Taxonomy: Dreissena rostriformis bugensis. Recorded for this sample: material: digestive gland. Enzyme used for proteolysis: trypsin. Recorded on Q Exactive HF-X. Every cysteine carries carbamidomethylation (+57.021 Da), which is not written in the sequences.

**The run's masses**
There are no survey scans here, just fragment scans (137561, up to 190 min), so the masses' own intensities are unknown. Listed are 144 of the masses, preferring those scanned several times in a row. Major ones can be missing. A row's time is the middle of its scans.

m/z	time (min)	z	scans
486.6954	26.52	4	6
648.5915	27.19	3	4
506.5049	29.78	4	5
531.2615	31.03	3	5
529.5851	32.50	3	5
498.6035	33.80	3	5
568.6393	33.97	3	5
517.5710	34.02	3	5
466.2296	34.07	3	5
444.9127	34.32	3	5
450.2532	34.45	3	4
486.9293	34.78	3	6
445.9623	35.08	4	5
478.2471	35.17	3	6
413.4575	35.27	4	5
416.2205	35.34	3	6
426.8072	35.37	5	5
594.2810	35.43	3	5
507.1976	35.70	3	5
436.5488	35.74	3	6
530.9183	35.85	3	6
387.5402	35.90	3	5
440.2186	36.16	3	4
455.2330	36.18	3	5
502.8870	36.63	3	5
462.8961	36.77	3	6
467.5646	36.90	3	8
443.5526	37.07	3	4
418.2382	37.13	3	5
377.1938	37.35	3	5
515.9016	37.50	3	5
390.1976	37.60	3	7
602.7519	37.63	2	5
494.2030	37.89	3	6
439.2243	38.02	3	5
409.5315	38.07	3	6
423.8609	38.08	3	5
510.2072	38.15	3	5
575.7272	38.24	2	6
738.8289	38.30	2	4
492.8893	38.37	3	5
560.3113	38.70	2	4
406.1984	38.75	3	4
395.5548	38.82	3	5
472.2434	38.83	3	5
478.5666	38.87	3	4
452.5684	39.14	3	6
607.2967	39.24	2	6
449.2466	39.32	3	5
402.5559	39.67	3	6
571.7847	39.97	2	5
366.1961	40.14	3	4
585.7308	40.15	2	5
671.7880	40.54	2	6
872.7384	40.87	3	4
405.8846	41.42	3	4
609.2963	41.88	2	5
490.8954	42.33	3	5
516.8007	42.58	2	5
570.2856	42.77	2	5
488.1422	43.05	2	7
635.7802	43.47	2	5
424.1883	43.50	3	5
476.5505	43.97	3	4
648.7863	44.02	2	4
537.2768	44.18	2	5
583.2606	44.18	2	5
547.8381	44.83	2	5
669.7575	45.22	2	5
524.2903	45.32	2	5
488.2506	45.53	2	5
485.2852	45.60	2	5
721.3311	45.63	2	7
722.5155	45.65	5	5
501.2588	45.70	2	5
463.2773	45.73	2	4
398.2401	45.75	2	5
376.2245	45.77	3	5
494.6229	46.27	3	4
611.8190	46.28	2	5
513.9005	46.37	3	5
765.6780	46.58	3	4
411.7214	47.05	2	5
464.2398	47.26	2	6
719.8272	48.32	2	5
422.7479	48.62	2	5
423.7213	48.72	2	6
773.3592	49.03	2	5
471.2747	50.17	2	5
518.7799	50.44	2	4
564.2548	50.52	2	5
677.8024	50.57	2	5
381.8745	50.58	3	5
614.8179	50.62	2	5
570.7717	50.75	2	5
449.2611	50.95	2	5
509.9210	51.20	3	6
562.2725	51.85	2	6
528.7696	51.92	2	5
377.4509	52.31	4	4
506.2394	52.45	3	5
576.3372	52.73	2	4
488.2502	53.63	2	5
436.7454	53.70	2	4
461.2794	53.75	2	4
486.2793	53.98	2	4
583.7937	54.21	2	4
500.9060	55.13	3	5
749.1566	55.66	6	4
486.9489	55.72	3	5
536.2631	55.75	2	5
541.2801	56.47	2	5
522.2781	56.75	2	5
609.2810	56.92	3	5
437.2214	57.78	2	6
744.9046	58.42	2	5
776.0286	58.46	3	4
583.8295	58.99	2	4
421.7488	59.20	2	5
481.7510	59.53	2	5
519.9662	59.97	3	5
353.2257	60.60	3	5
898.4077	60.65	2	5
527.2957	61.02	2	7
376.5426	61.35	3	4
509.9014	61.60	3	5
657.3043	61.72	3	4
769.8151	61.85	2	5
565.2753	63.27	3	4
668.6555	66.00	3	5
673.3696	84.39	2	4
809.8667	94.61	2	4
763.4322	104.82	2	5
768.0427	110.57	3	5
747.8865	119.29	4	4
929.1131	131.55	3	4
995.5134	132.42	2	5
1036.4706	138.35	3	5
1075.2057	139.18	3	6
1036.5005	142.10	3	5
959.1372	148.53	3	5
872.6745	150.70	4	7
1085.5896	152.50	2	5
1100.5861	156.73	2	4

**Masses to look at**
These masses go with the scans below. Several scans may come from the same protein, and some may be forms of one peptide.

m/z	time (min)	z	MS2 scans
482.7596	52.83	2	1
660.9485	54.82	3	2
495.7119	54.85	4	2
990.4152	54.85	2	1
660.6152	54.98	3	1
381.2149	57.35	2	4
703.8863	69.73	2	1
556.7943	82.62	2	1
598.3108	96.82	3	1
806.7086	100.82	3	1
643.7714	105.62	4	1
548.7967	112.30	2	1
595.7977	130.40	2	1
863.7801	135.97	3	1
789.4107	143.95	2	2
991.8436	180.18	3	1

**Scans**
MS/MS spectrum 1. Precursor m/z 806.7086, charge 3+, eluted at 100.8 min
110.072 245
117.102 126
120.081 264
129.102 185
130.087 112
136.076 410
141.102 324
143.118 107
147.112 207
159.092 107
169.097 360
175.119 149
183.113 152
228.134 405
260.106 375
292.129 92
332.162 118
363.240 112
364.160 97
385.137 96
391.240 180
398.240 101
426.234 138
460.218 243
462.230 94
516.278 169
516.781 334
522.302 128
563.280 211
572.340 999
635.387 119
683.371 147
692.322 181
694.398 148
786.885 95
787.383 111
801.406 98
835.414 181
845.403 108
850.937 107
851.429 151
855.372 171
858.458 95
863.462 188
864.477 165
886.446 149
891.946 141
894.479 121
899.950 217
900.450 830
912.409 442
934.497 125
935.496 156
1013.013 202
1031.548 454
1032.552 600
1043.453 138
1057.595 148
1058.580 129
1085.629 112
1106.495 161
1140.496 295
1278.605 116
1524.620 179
Matched peaks: 175.119 y1, 462.230 y4, 563.280 y5, 692.322 y6, 855.372 y7, 912.409 y8, 1043.453 y9, 1140.496 y10, 1524.620 y14, 260.106 b2, 460.218 b4, 894.479 b8, 1278.605 b12, 385.137 int PGDD, 110.072 immonium H, 136.076 immonium Y
First choice: VCISILHAPGDDPMGYETSAER, probability 99%
From: Ubiquitin-conjugating enzyme E2 G2 (DPMN_188825, A0A9D4DU57, Dreissena polymorpha)

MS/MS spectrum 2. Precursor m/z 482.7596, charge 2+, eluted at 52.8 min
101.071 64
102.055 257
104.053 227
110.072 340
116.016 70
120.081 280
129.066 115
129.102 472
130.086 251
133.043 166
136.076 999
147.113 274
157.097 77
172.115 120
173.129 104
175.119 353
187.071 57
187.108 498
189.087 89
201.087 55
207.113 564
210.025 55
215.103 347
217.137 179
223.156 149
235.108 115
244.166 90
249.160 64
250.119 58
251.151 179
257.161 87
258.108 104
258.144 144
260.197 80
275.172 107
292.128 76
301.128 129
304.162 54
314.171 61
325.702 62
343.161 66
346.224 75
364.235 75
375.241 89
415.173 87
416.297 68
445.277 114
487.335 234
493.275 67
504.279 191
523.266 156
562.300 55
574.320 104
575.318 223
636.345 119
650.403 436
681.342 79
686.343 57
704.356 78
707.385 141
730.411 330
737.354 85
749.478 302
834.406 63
Matched peaks: 147.113 y1, 275.172 y2, 445.277 y4, 574.320 y5, 730.411 y7, 235.108 b2, 292.128 b3, 129.102 y1-H2O, 130.086 y1-NH3, 257.161 y2-H2O, 258.144 y2-NH3, 207.113 a2, 343.161 int GVEG, 101.071 immonium Q, 102.055 immonium E, 120.081 immonium F
First choice: SFGVEGLQK, probability 95%
From: Histidine decarboxylase (DPMN_029496, A0A9D4LZ92, Dreissena polymorpha)
Probable second peptide in the scan: HIIESCEASLER, charge 3, m/z 481.90; its peaks: 175.119 y1, 251.151 b2, 304.162 y2, 364.235 b3, 493.275 b4, 504.279 y4, 575.318 y5, 704.356 y6

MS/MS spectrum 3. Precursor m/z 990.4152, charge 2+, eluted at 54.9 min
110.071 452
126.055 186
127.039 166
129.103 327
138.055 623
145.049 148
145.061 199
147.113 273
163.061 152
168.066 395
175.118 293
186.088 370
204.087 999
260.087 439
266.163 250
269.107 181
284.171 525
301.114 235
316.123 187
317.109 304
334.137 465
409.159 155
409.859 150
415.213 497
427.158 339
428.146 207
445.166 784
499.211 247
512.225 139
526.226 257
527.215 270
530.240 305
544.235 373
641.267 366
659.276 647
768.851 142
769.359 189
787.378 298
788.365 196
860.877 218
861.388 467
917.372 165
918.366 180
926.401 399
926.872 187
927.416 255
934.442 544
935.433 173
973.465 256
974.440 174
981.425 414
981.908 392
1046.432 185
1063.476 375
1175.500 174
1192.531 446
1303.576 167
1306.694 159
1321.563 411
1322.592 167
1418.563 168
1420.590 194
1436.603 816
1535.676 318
Matched peaks: 147.113 y1, 284.171 y2, 415.213 y3, 530.240 y4, 787.378 y6, 934.442 y7, 1063.476 y8, 1192.531 y9, 1436.603 y11, 1535.676 y12, 860.877 y14++, 145.061 b2, 260.087 b3, 317.109 b4, 445.166 b5, 544.235 b6, 1321.563 b12, 917.372 b16++, 129.103 y1-H2O, 266.163 y2-H2O, 512.225 y4-H2O, 641.267 y5-H2O, 769.359 y6-H2O, 1175.500 y9-NH3, 1303.576 y10-H2O, 427.158 b5-H2O, 428.146 b5-NH3, 526.226 b6-H2O, 527.215 b6-NH3, 981.425 precursor-H2O++, 981.908 precursor-NH3++, 186.088 int GQ, 269.107 int MH, 301.114 int DGQ, 110.071 immonium H
First choice: SGDGQVDEEEFKEDMHK, probability 99%
From: EF-hand domain-containing protein (DPMN_194930, A0A9D3Y5C7, Dreissena polymorpha)

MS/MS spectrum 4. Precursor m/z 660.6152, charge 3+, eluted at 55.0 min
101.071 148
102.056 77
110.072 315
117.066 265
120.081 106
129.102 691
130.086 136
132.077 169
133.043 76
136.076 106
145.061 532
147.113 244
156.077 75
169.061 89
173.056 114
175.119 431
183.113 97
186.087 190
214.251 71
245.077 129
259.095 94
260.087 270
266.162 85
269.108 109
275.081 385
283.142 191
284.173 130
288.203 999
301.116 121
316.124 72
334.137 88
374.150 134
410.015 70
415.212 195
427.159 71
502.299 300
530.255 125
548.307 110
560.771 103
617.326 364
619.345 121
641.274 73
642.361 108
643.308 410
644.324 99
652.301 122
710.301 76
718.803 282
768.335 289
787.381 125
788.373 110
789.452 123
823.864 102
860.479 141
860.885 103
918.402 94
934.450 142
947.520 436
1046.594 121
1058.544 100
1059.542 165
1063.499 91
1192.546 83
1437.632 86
The same neutral mass as scan 3, at another charge and at about the same time. Shared peaks include that scan's y1, y2, y3, y6, y7, y8, y9 and y14++.
Matched peaks: 147.113 y1, 284.173 y2, 415.212 y3, 787.381 y6, 934.450 y7, 1063.499 y8, 1192.546 y9, 718.803 y11++, 768.335 y12++, 860.885 y14++, 918.402 y15++, 145.061 b2, 260.087 b3, 129.102 y1-H2O, 130.086 y1-NH3, 266.162 y2-H2O, 641.274 y5-H2O, 710.301 y11-NH3++, 823.864 y13-NH3++, 427.159 b5-H2O, 117.066 a2, 301.116 int DGQ, 101.071 immonium Q, 102.056 immonium E, 110.072 immonium H, 120.081 immonium F
First choice: SGDGQVDEEEFKEDMHK, probability 99%
From: EF-hand domain-containing protein (DPMN_194930, A0A9D3Y5C7, Dreissena polymorpha)

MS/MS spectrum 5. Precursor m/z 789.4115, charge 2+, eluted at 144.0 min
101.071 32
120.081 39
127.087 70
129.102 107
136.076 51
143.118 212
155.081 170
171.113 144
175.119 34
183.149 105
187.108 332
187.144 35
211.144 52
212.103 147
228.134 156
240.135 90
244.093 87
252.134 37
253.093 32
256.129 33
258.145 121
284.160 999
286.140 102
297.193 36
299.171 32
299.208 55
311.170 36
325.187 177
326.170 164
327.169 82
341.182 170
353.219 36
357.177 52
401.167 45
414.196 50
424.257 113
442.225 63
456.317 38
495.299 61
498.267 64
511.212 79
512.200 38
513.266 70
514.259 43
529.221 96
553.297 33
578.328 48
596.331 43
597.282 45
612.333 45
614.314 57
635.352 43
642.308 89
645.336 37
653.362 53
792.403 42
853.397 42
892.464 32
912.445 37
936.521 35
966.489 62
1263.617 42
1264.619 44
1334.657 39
Matched peaks: 187.108 y2, 284.160 y3, 341.182 y4, 442.225 y5, 513.266 y6, 612.333 y7, 936.521 y10, 286.140 b3, 414.196 b4, 529.221 b5, 642.308 b6, 853.397 b8, 966.489 b9, 511.212 b5-H2O, 512.200 b5-NH3, 258.145 a3, 614.314 a6, 127.087 int GP-CO, 143.118 int GI-CO, 155.081 int GP, 171.113 int GI, 183.149 int LP-CO, 211.144 int LP, 212.103 int PN, 228.134 int NI, 244.093 int QD, 252.134 int GPP, 256.129 int TGP, 299.171 int GIQ, 325.187 int LPN, 326.170 int DLP, 327.169 int ATGP, 357.177 int IQD, 424.257 int PNIV, 101.071 immonium Q
First choice: DGIQDLPNIVATGPPA, probability 99%
From: Proteasome subunit beta (DPMN_022449, A0A9D4NQJ9, Dreissena polymorpha)

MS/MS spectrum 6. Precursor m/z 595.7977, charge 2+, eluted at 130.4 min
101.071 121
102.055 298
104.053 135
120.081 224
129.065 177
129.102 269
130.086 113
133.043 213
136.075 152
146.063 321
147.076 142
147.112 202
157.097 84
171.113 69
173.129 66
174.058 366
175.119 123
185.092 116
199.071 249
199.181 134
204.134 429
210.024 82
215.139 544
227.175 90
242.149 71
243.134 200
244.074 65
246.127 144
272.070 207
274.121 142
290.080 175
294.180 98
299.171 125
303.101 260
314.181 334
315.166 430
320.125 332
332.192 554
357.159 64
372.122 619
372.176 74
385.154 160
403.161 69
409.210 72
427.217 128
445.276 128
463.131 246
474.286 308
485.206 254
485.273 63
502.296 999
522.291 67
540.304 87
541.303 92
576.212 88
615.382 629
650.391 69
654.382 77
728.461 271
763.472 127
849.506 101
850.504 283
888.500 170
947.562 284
Matched peaks: 147.112 y1, 204.134 y2, 332.192 y3, 445.276 y4, 502.296 y5, 615.382 y6, 728.461 y7, 888.500 y8, 174.058 b1, 303.101 b2, 463.131 b3, 576.212 b4, 129.102 y1-H2O, 130.086 y1-NH3, 314.181 y3-H2O, 315.166 y3-NH3, 485.273 y5-NH3, 146.063 a1, 171.113 int IG, 199.181 int LI-CO, 227.175 int LI, 242.149 int IQ, 246.127 int CL-CO, 272.070 int EC-H2O, 274.121 int CL, 290.080 int EC, 299.171 int GIQ, 385.154 int ECL-H2O, 403.161 int ECL, 101.071 immonium Q, 102.055 immonium E, 104.053 immonium M, 133.043 immonium C(cam)
First choice: (ac)-MECLIGIQGK, probability 99%
From: Proteasome subunit beta (DPMN_022449, A0A9D4NQJ9, Dreissena polymorpha)

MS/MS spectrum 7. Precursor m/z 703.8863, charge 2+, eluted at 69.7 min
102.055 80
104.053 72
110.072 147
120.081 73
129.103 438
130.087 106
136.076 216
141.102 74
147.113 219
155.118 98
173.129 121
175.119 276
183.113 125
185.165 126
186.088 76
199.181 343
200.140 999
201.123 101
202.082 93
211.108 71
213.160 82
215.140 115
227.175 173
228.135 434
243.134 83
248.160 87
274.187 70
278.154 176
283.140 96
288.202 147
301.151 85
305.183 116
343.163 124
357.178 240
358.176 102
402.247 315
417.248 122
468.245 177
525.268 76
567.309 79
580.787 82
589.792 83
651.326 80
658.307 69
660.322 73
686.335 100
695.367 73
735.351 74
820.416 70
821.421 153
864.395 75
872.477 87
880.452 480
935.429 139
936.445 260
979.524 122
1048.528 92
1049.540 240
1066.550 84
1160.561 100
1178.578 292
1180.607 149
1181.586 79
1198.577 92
Matched peaks: 147.113 y1, 305.183 y3, 468.245 y4, 567.309 y5, 695.367 y6, 880.452 y8, 979.524 y9, 1066.550 y10, 1180.607 y11, 227.175 b2, 129.103 y1-H2O, 130.087 y1-NH3, 200.140 y2-H2O, 201.123 y2-NH3, 1048.528 y10-H2O, 1049.540 y10-NH3, 525.268 y10-NH3++, 199.181 a2, 283.140 int NSV-H2O, 301.151 int NSV, 136.076 immonium Y
First choice: LLNSVGQQVYSAK, probability 99%
From: Phospholipid scramblase (DPMN_062737, A0A9D4HJL2, Dreissena polymorpha)

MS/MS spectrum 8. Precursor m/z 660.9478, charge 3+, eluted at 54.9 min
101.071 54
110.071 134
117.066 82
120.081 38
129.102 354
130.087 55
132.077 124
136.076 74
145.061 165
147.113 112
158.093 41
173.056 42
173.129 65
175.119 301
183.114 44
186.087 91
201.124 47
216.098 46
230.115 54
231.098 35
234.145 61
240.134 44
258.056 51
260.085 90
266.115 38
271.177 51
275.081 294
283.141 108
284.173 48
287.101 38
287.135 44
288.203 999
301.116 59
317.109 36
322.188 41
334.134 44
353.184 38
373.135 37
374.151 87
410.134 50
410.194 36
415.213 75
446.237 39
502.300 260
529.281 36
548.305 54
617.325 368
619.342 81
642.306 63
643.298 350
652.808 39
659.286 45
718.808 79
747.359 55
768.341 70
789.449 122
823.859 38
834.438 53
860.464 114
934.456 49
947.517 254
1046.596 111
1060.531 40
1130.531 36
Matched peaks: 147.113 y1, 284.173 y2, 415.213 y3, 659.286 y5, 934.456 y7, 718.808 y11++, 768.341 y12++, 145.061 b2, 260.085 b3, 317.109 b4, 129.102 y1-H2O, 130.087 y1-NH3, 823.859 y13-NH3++, 117.066 a2, 101.071 immonium Q, 110.071 immonium H, 120.081 immonium F
First choice: SGDGQVDEEEFKEDMHK isolated at M+1, probability 99%
From: EF-hand domain-containing protein (DPMN_194930, A0A9D3Y5C7, Dreissena polymorpha)

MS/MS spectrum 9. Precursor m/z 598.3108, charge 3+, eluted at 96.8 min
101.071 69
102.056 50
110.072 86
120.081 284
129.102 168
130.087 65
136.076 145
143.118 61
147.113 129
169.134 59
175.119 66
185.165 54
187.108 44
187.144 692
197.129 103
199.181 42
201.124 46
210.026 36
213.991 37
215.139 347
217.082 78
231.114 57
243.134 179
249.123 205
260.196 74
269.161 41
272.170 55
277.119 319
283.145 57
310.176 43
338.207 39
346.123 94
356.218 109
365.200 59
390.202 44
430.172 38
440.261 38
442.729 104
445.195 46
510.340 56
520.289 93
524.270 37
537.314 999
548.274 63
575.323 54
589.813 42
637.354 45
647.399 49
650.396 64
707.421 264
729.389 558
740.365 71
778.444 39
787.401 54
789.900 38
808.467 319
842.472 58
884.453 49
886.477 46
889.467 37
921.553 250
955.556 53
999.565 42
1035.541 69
Matched peaks: 147.113 y1, 260.196 y2, 187.144 y3++, 510.340 y4, 647.399 y5, 778.444 y6, 1035.541 y8, 740.365 y12++, 789.900 y13++, 215.139 b2, 129.102 y1-H2O, 130.087 y1-NH3, 889.467 y7-NH3, 197.129 b2-H2O, 346.123 int SEE, 445.195 int VSEE, 101.071 immonium Q, 102.056 immonium E, 110.072 immonium H
First choice: TLVSEEVEQMHHLLK, probability 99%
From: 1-phosphatidylinositol-5-phosphate 4-kinase (DPMN_063419, A0A9D4CAY5, Dreissena polymorpha)

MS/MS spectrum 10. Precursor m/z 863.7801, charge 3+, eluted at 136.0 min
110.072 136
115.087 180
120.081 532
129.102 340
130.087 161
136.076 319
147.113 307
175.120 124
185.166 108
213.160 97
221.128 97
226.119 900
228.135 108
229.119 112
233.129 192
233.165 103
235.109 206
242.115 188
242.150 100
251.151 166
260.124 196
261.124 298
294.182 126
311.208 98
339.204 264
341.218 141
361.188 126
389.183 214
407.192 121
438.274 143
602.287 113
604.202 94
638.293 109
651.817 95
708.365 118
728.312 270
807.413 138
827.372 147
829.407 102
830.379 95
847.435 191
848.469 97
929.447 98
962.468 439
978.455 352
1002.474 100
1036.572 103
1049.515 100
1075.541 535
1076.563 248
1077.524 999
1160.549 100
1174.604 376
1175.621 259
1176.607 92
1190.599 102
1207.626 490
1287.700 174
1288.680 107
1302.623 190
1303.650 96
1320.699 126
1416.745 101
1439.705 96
Matched peaks: 147.113 y1, 847.435 y7, 962.468 y8, 1075.541 y9, 1174.604 y10, 1287.700 y11, 251.151 b2, 978.455 b9, 1077.524 b10, 1302.623 b12, 651.817 b12++, 708.365 b13++, 129.102 y1-H2O, 130.087 y1-NH3, 339.204 int PQI, 341.218 int QIV, 438.274 int VPQI, 110.072 immonium H
First choice: LHPGETLDDVPQIVIDECAQLVK, probability 90%
From: Coiled-coil domain-containing protein 25 (DPMN_048619, A0A9D4DBY2, Dreissena polymorpha)

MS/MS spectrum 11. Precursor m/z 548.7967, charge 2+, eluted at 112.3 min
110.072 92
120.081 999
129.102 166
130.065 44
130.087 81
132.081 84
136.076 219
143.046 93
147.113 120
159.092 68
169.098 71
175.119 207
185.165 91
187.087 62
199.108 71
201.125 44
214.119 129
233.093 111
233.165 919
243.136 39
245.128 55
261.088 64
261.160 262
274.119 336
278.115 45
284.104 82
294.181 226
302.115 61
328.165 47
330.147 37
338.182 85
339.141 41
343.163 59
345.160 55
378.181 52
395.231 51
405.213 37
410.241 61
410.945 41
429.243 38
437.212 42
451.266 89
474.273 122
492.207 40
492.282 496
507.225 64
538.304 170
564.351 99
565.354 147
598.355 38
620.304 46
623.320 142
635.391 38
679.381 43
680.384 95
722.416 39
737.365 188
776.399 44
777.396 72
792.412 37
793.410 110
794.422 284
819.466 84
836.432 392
Matched peaks: 147.113 y1, 294.181 y2, 395.231 y3, 492.282 y4, 623.320 y5, 737.365 y6, 836.432 y7, 261.160 b2, 474.273 b4, 129.102 y1-H2O, 130.087 y1-NH3, 233.165 a2, 199.108 int PT, 214.119 int VN, 330.147 int MPT, 345.160 int VNM, 120.081 immonium F
First choice: FIVNMPTFK, probability 99%
From: Proteasome subunit beta (DPMN_022449, A0A9D4NQJ9, Dreissena polymorpha)

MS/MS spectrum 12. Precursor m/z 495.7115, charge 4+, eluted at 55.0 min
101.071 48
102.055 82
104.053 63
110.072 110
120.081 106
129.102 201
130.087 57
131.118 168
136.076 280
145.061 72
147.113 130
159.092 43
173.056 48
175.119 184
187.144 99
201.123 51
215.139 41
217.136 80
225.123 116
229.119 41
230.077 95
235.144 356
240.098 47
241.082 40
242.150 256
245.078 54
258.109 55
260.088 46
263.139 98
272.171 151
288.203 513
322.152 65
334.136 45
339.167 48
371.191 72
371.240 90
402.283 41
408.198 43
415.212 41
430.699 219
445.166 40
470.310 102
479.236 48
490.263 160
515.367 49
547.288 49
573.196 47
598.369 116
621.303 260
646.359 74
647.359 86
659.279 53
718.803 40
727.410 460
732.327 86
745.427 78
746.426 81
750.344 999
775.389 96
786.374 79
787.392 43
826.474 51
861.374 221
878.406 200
Same neutral mass as scan 3, at another charge and at about the same time. Shared peaks include scan 3's b2, b3, b5, y1 and y3.
Matched peaks: 147.113 y1, 415.212 y3, 659.279 y5, 718.803 y11++, 145.061 b2, 260.088 b3, 445.166 b5, 129.102 y1-H2O, 130.087 y1-NH3, 101.071 immonium Q, 102.055 immonium E, 104.053 immonium M, 110.072 immonium H, 120.081 immonium F
First choice: SGDGQVDEEEFKEDMHK, probability 90%
From: EF-hand domain-containing protein (DPMN_194930, A0A9D3Y5C7, Dreissena polymorpha)

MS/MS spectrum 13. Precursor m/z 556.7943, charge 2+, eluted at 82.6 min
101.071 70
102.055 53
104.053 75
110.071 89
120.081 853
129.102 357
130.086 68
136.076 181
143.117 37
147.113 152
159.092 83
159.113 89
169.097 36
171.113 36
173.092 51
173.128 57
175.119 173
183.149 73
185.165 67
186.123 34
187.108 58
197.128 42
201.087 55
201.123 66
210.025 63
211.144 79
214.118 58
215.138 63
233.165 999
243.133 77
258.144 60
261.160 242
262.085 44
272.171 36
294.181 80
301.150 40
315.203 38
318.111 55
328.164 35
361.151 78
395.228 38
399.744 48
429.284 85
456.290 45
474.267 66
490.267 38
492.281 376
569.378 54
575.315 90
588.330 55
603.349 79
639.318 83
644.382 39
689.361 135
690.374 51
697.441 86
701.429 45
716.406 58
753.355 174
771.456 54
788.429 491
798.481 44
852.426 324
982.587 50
Compared with scan 11, the neutral mass is about 16.00 Da heavier. Shared peaks include that scan's b2, b4, y1, y2, y3 and y4. Shifted by that mass: scan 11's y5 to 639.318, y6 to 753.355, y7 to 852.426.
Matched peaks: 147.113 y1, 294.181 y2, 395.228 y3, 492.281 y4, 639.318 y5, 753.355 y6, 852.426 y7, 261.160 b2, 474.267 b4, 129.102 y1-H2O, 130.086 y1-NH3, 575.315 y5-CH4SO, 689.361 y6-CH4SO, 788.429 y7-CH4SO, 233.165 a2, 186.123 int VN-CO, 214.118 int VN, 262.085 int NM(ox), 361.151 int VNM(ox), 104.053 immonium M, 120.081 immonium F
First choice: FIVNM(ox)PTFK, probability 99%
From: Proteasome subunit beta (DPMN_022449, A0A9D4NQJ9, Dreissena polymorpha)

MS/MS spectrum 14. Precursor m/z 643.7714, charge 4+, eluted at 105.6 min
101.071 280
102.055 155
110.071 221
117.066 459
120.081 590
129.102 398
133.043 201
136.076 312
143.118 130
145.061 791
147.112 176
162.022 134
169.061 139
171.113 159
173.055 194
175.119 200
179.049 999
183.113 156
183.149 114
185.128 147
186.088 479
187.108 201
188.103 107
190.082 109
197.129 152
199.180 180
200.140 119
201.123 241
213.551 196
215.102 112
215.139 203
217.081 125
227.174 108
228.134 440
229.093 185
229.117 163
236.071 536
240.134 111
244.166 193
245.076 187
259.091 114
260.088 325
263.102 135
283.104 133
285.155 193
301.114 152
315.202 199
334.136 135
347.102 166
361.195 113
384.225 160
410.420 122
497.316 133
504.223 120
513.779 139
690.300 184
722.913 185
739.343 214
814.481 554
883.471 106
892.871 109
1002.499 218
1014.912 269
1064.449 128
Against scan 4, this peptide measures about 592.23 Da heavier. Recurring here: scan 4's b2 and b3. Moved by the same mass, divided by the ion's charge: scan 4's y1 to 739.343 (y6 here), y11++ to 1014.912 (y16++ here), y12++ to 1064.449 (y17++ here).
Matched peaks: 179.049 y1, 236.071 y2, 739.343 y6, 504.223 y8++, 690.300 y11++, 892.871 y14++, 1014.912 y16++, 1064.449 y17++, 145.061 b2, 260.088 b3, 347.102 y3-H2O, 117.066 a2, 285.155 int GQV, 301.114 int DGQ, 101.071 immonium Q, 102.055 immonium E, 110.071 immonium H, 120.081 immonium F, 133.043 immonium C(cam)
First choice: SGDGQVDEEEFKEDMHKFVEGC, probability 90%
From: EF-hand domain-containing protein (DPMN_194930, A0A9D3Y5C7, Dreissena polymorpha)

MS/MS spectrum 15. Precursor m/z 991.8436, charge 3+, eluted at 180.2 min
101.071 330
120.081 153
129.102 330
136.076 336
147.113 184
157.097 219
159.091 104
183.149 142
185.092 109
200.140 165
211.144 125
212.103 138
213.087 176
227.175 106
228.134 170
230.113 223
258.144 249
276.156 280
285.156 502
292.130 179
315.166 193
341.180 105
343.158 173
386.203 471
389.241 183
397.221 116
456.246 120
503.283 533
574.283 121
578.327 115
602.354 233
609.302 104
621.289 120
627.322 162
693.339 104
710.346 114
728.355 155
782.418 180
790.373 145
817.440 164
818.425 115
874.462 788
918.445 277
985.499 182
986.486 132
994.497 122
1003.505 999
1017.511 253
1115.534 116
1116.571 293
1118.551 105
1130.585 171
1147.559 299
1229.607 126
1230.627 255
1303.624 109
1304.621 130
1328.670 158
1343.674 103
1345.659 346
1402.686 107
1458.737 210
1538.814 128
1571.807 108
Matched peaks: 147.113 y1, 276.156 y2, 389.241 y3, 503.283 y4, 602.354 y5, 817.440 y7, 874.462 y8, 1003.505 y9, 1230.627 y11, 1345.659 y12, 1458.737 y13, 1571.807 y14, 157.097 b2, 285.156 b3, 386.203 b4, 782.418 b7, 1303.624 b11, 1402.686 b12, 258.144 y2-H2O, 985.499 y9-H2O, 986.486 y9-NH3, 578.327 b6-H2O, 994.497 b9-H2O, 129.102 a2, 183.149 int PI-CO, 200.140 int VQ-CO, 211.144 int PI, 212.103 int QT-H2O, 227.175 int II, 228.134 int VQ, 230.113 int QT, 292.130 int YQ, 315.166 int SQV, 397.221 int PIW, 456.246 int IIDN, 790.373 int PIWTEY, 101.071 immonium Q, 136.076 immonium Y, 159.091 immonium W, 1304.621 b11 M+1
First choice: GVQTPIWTEYQVIIDNIEGSQVNIEK, probability 99%
From: Fucose mutarotase (DPMN_067421, A0A9D3YVR8, Dreissena polymorpha)

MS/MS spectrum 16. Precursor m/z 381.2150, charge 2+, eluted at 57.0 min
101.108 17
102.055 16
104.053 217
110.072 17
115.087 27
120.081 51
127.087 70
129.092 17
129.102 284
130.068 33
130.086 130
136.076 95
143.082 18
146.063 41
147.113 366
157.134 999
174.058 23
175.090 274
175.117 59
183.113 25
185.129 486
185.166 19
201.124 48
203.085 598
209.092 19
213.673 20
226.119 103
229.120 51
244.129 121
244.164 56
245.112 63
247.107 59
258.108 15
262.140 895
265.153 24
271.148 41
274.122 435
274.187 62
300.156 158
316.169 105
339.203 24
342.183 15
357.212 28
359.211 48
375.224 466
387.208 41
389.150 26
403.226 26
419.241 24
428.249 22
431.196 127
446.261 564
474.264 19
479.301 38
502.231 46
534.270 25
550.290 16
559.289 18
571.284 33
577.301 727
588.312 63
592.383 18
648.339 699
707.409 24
Matched peaks: 147.113 y1, 262.140 y2, 375.224 y3, 446.261 y4, 577.301 y5, 648.339 y6, 185.129 b2, 316.169 b3, 387.208 b4, 129.102 y1-H2O, 130.086 y1-NH3, 244.129 y2-H2O, 245.112 y2-NH3, 357.212 y3-H2O, 428.249 y4-H2O, 559.289 y5-H2O, 157.134 a2, 359.211 a4, 175.090 int AM-CO, 201.124 int LD-CO, 203.085 int AM, 229.120 int LD, 274.122 int AMA, 300.156 int ALD, 431.196 int MALD, 101.108 immonium K, 104.053 immonium M
First choice: LAMALDK, probability 99%
From: EF-hand domain-containing protein (DPMN_194930, A0A9D3Y5C7, Dreissena polymorpha)

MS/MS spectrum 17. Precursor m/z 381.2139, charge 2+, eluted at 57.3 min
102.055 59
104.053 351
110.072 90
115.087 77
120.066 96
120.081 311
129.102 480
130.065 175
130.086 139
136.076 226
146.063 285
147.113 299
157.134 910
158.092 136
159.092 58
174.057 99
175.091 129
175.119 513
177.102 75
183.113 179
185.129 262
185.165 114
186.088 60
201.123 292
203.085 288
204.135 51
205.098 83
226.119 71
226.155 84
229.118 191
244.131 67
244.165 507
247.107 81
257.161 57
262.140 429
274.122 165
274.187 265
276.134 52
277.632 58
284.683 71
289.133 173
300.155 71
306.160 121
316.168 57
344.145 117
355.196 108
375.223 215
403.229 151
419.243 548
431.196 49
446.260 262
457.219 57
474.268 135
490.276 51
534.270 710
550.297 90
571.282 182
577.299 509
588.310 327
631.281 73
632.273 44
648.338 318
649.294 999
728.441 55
The same precursor as scan 16 and at about the same time. Shared peaks include that scan's b2, b3, y1, y2, y3, y4, y5 and y6.
Matched peaks: 147.113 y1, 262.140 y2, 375.223 y3, 446.260 y4, 577.299 y5, 648.338 y6, 185.129 b2, 316.168 b3, 129.102 y1-H2O, 130.086 y1-NH3, 244.131 y2-H2O, 157.134 a2, 274.122 int AMA, 300.155 int ALD, 431.196 int MALD, 104.053 immonium M
First choice: LAMALDK, probability 99%
From: EF-hand domain-containing protein (DPMN_194930, A0A9D3Y5C7, Dreissena polymorpha)

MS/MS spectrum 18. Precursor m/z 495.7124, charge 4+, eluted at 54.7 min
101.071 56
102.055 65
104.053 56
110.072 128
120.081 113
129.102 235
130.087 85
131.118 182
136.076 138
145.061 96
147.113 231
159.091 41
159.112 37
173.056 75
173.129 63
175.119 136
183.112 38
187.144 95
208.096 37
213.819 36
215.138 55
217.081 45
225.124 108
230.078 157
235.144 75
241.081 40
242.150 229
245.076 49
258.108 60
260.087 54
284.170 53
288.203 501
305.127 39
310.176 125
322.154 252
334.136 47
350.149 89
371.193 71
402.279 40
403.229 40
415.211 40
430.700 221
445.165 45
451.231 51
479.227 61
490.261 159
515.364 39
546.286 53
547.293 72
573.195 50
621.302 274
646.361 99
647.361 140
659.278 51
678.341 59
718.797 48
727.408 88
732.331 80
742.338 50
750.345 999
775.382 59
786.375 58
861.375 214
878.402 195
The same neutral mass as scan 4, in a different charge state and at about the same time. The peaks in common include scan 4's b2, b3, y1, y2, y3 and y11++.
Matched peaks: 147.113 y1, 284.170 y2, 415.211 y3, 659.278 y5, 718.797 y11++, 145.061 b2, 260.087 b3, 445.165 b5, 129.102 y1-H2O, 130.087 y1-NH3, 101.071 immonium Q, 102.055 immonium E, 104.053 immonium M, 110.072 immonium H, 120.081 immonium F
First choice: SGDGQVDEEEFKEDMHK, probability 90%
From: EF-hand domain-containing protein (DPMN_194930, A0A9D3Y5C7, Dreissena polymorpha)

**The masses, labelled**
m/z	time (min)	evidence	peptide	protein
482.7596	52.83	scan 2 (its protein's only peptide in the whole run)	SFGVEGLQK	Histidine decarboxylase (A0A9D4LZ92) (rests on one peptide)
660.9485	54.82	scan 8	SGDGQVDEEEFKEDMHK isolated at M+1	EF-hand domain-containing protein (A0A9D3Y5C7)
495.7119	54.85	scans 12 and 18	SGDGQVDEEEFKEDMHK	EF-hand domain-containing protein (A0A9D3Y5C7)
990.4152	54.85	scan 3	SGDGQVDEEEFKEDMHK	EF-hand domain-containing protein (A0A9D3Y5C7)
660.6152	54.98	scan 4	SGDGQVDEEEFKEDMHK	EF-hand domain-containing protein (A0A9D3Y5C7)
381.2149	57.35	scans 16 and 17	LAMALDK	EF-hand domain-containing protein (A0A9D3Y5C7)
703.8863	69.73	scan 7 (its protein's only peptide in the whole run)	LLNSVGQQVYSAK	Phospholipid scramblase (A0A9D4HJL2) (rests on one peptide)
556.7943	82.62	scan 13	FIVNM(ox)PTFK	Proteasome subunit beta (A0A9D4NQJ9)
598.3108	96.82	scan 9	TLVSEEVEQMHHLLK	1-phosphatidylinositol-5-phosphate 4-kinase (A0A9D4CAY5)
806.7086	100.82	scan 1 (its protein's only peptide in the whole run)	VCISILHAPGDDPMGYETSAER	Ubiquitin-conjugating enzyme E2 G2 (A0A9D4DU57) (rests on one peptide)
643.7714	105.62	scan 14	SGDGQVDEEEFKEDMHKFVEGC	EF-hand domain-containing protein (A0A9D3Y5C7)
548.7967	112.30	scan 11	FIVNMPTFK	Proteasome subunit beta (A0A9D4NQJ9)
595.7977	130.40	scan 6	(ac)-MECLIGIQGK	Proteasome subunit beta (A0A9D4NQJ9)
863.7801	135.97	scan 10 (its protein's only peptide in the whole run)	LHPGETLDDVPQIVIDECAQLVK	Coiled-coil domain-containing protein 25 (A0A9D4DBY2) (rests on one peptide)
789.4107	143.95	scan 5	DGIQDLPNIVATGPPA	Proteasome subunit beta (A0A9D4NQJ9)
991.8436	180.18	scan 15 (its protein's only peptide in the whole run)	GVQTPIWTEYQVIIDNIEGSQVNIEK	Fucose mutarotase (A0A9D3YVR8) (rests on one peptide)

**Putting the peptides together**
- Scans 3, 4, 8, 12, 14, 16, 17 and 18: 3 peptides of EF-hand domain-containing protein (DPMN_194930, A0A9D3Y5C7, Dreissena polymorpha). These scans cover residues 123-151 of its 151 residues.
- Scans 5, 6, 11 and 13: 3 peptides of Proteasome subunit beta (DPMN_022449, A0A9D4NQJ9, Dreissena polymorpha). These scans cover residues 1-10, 171-179 and 186-201 of its 201 residues.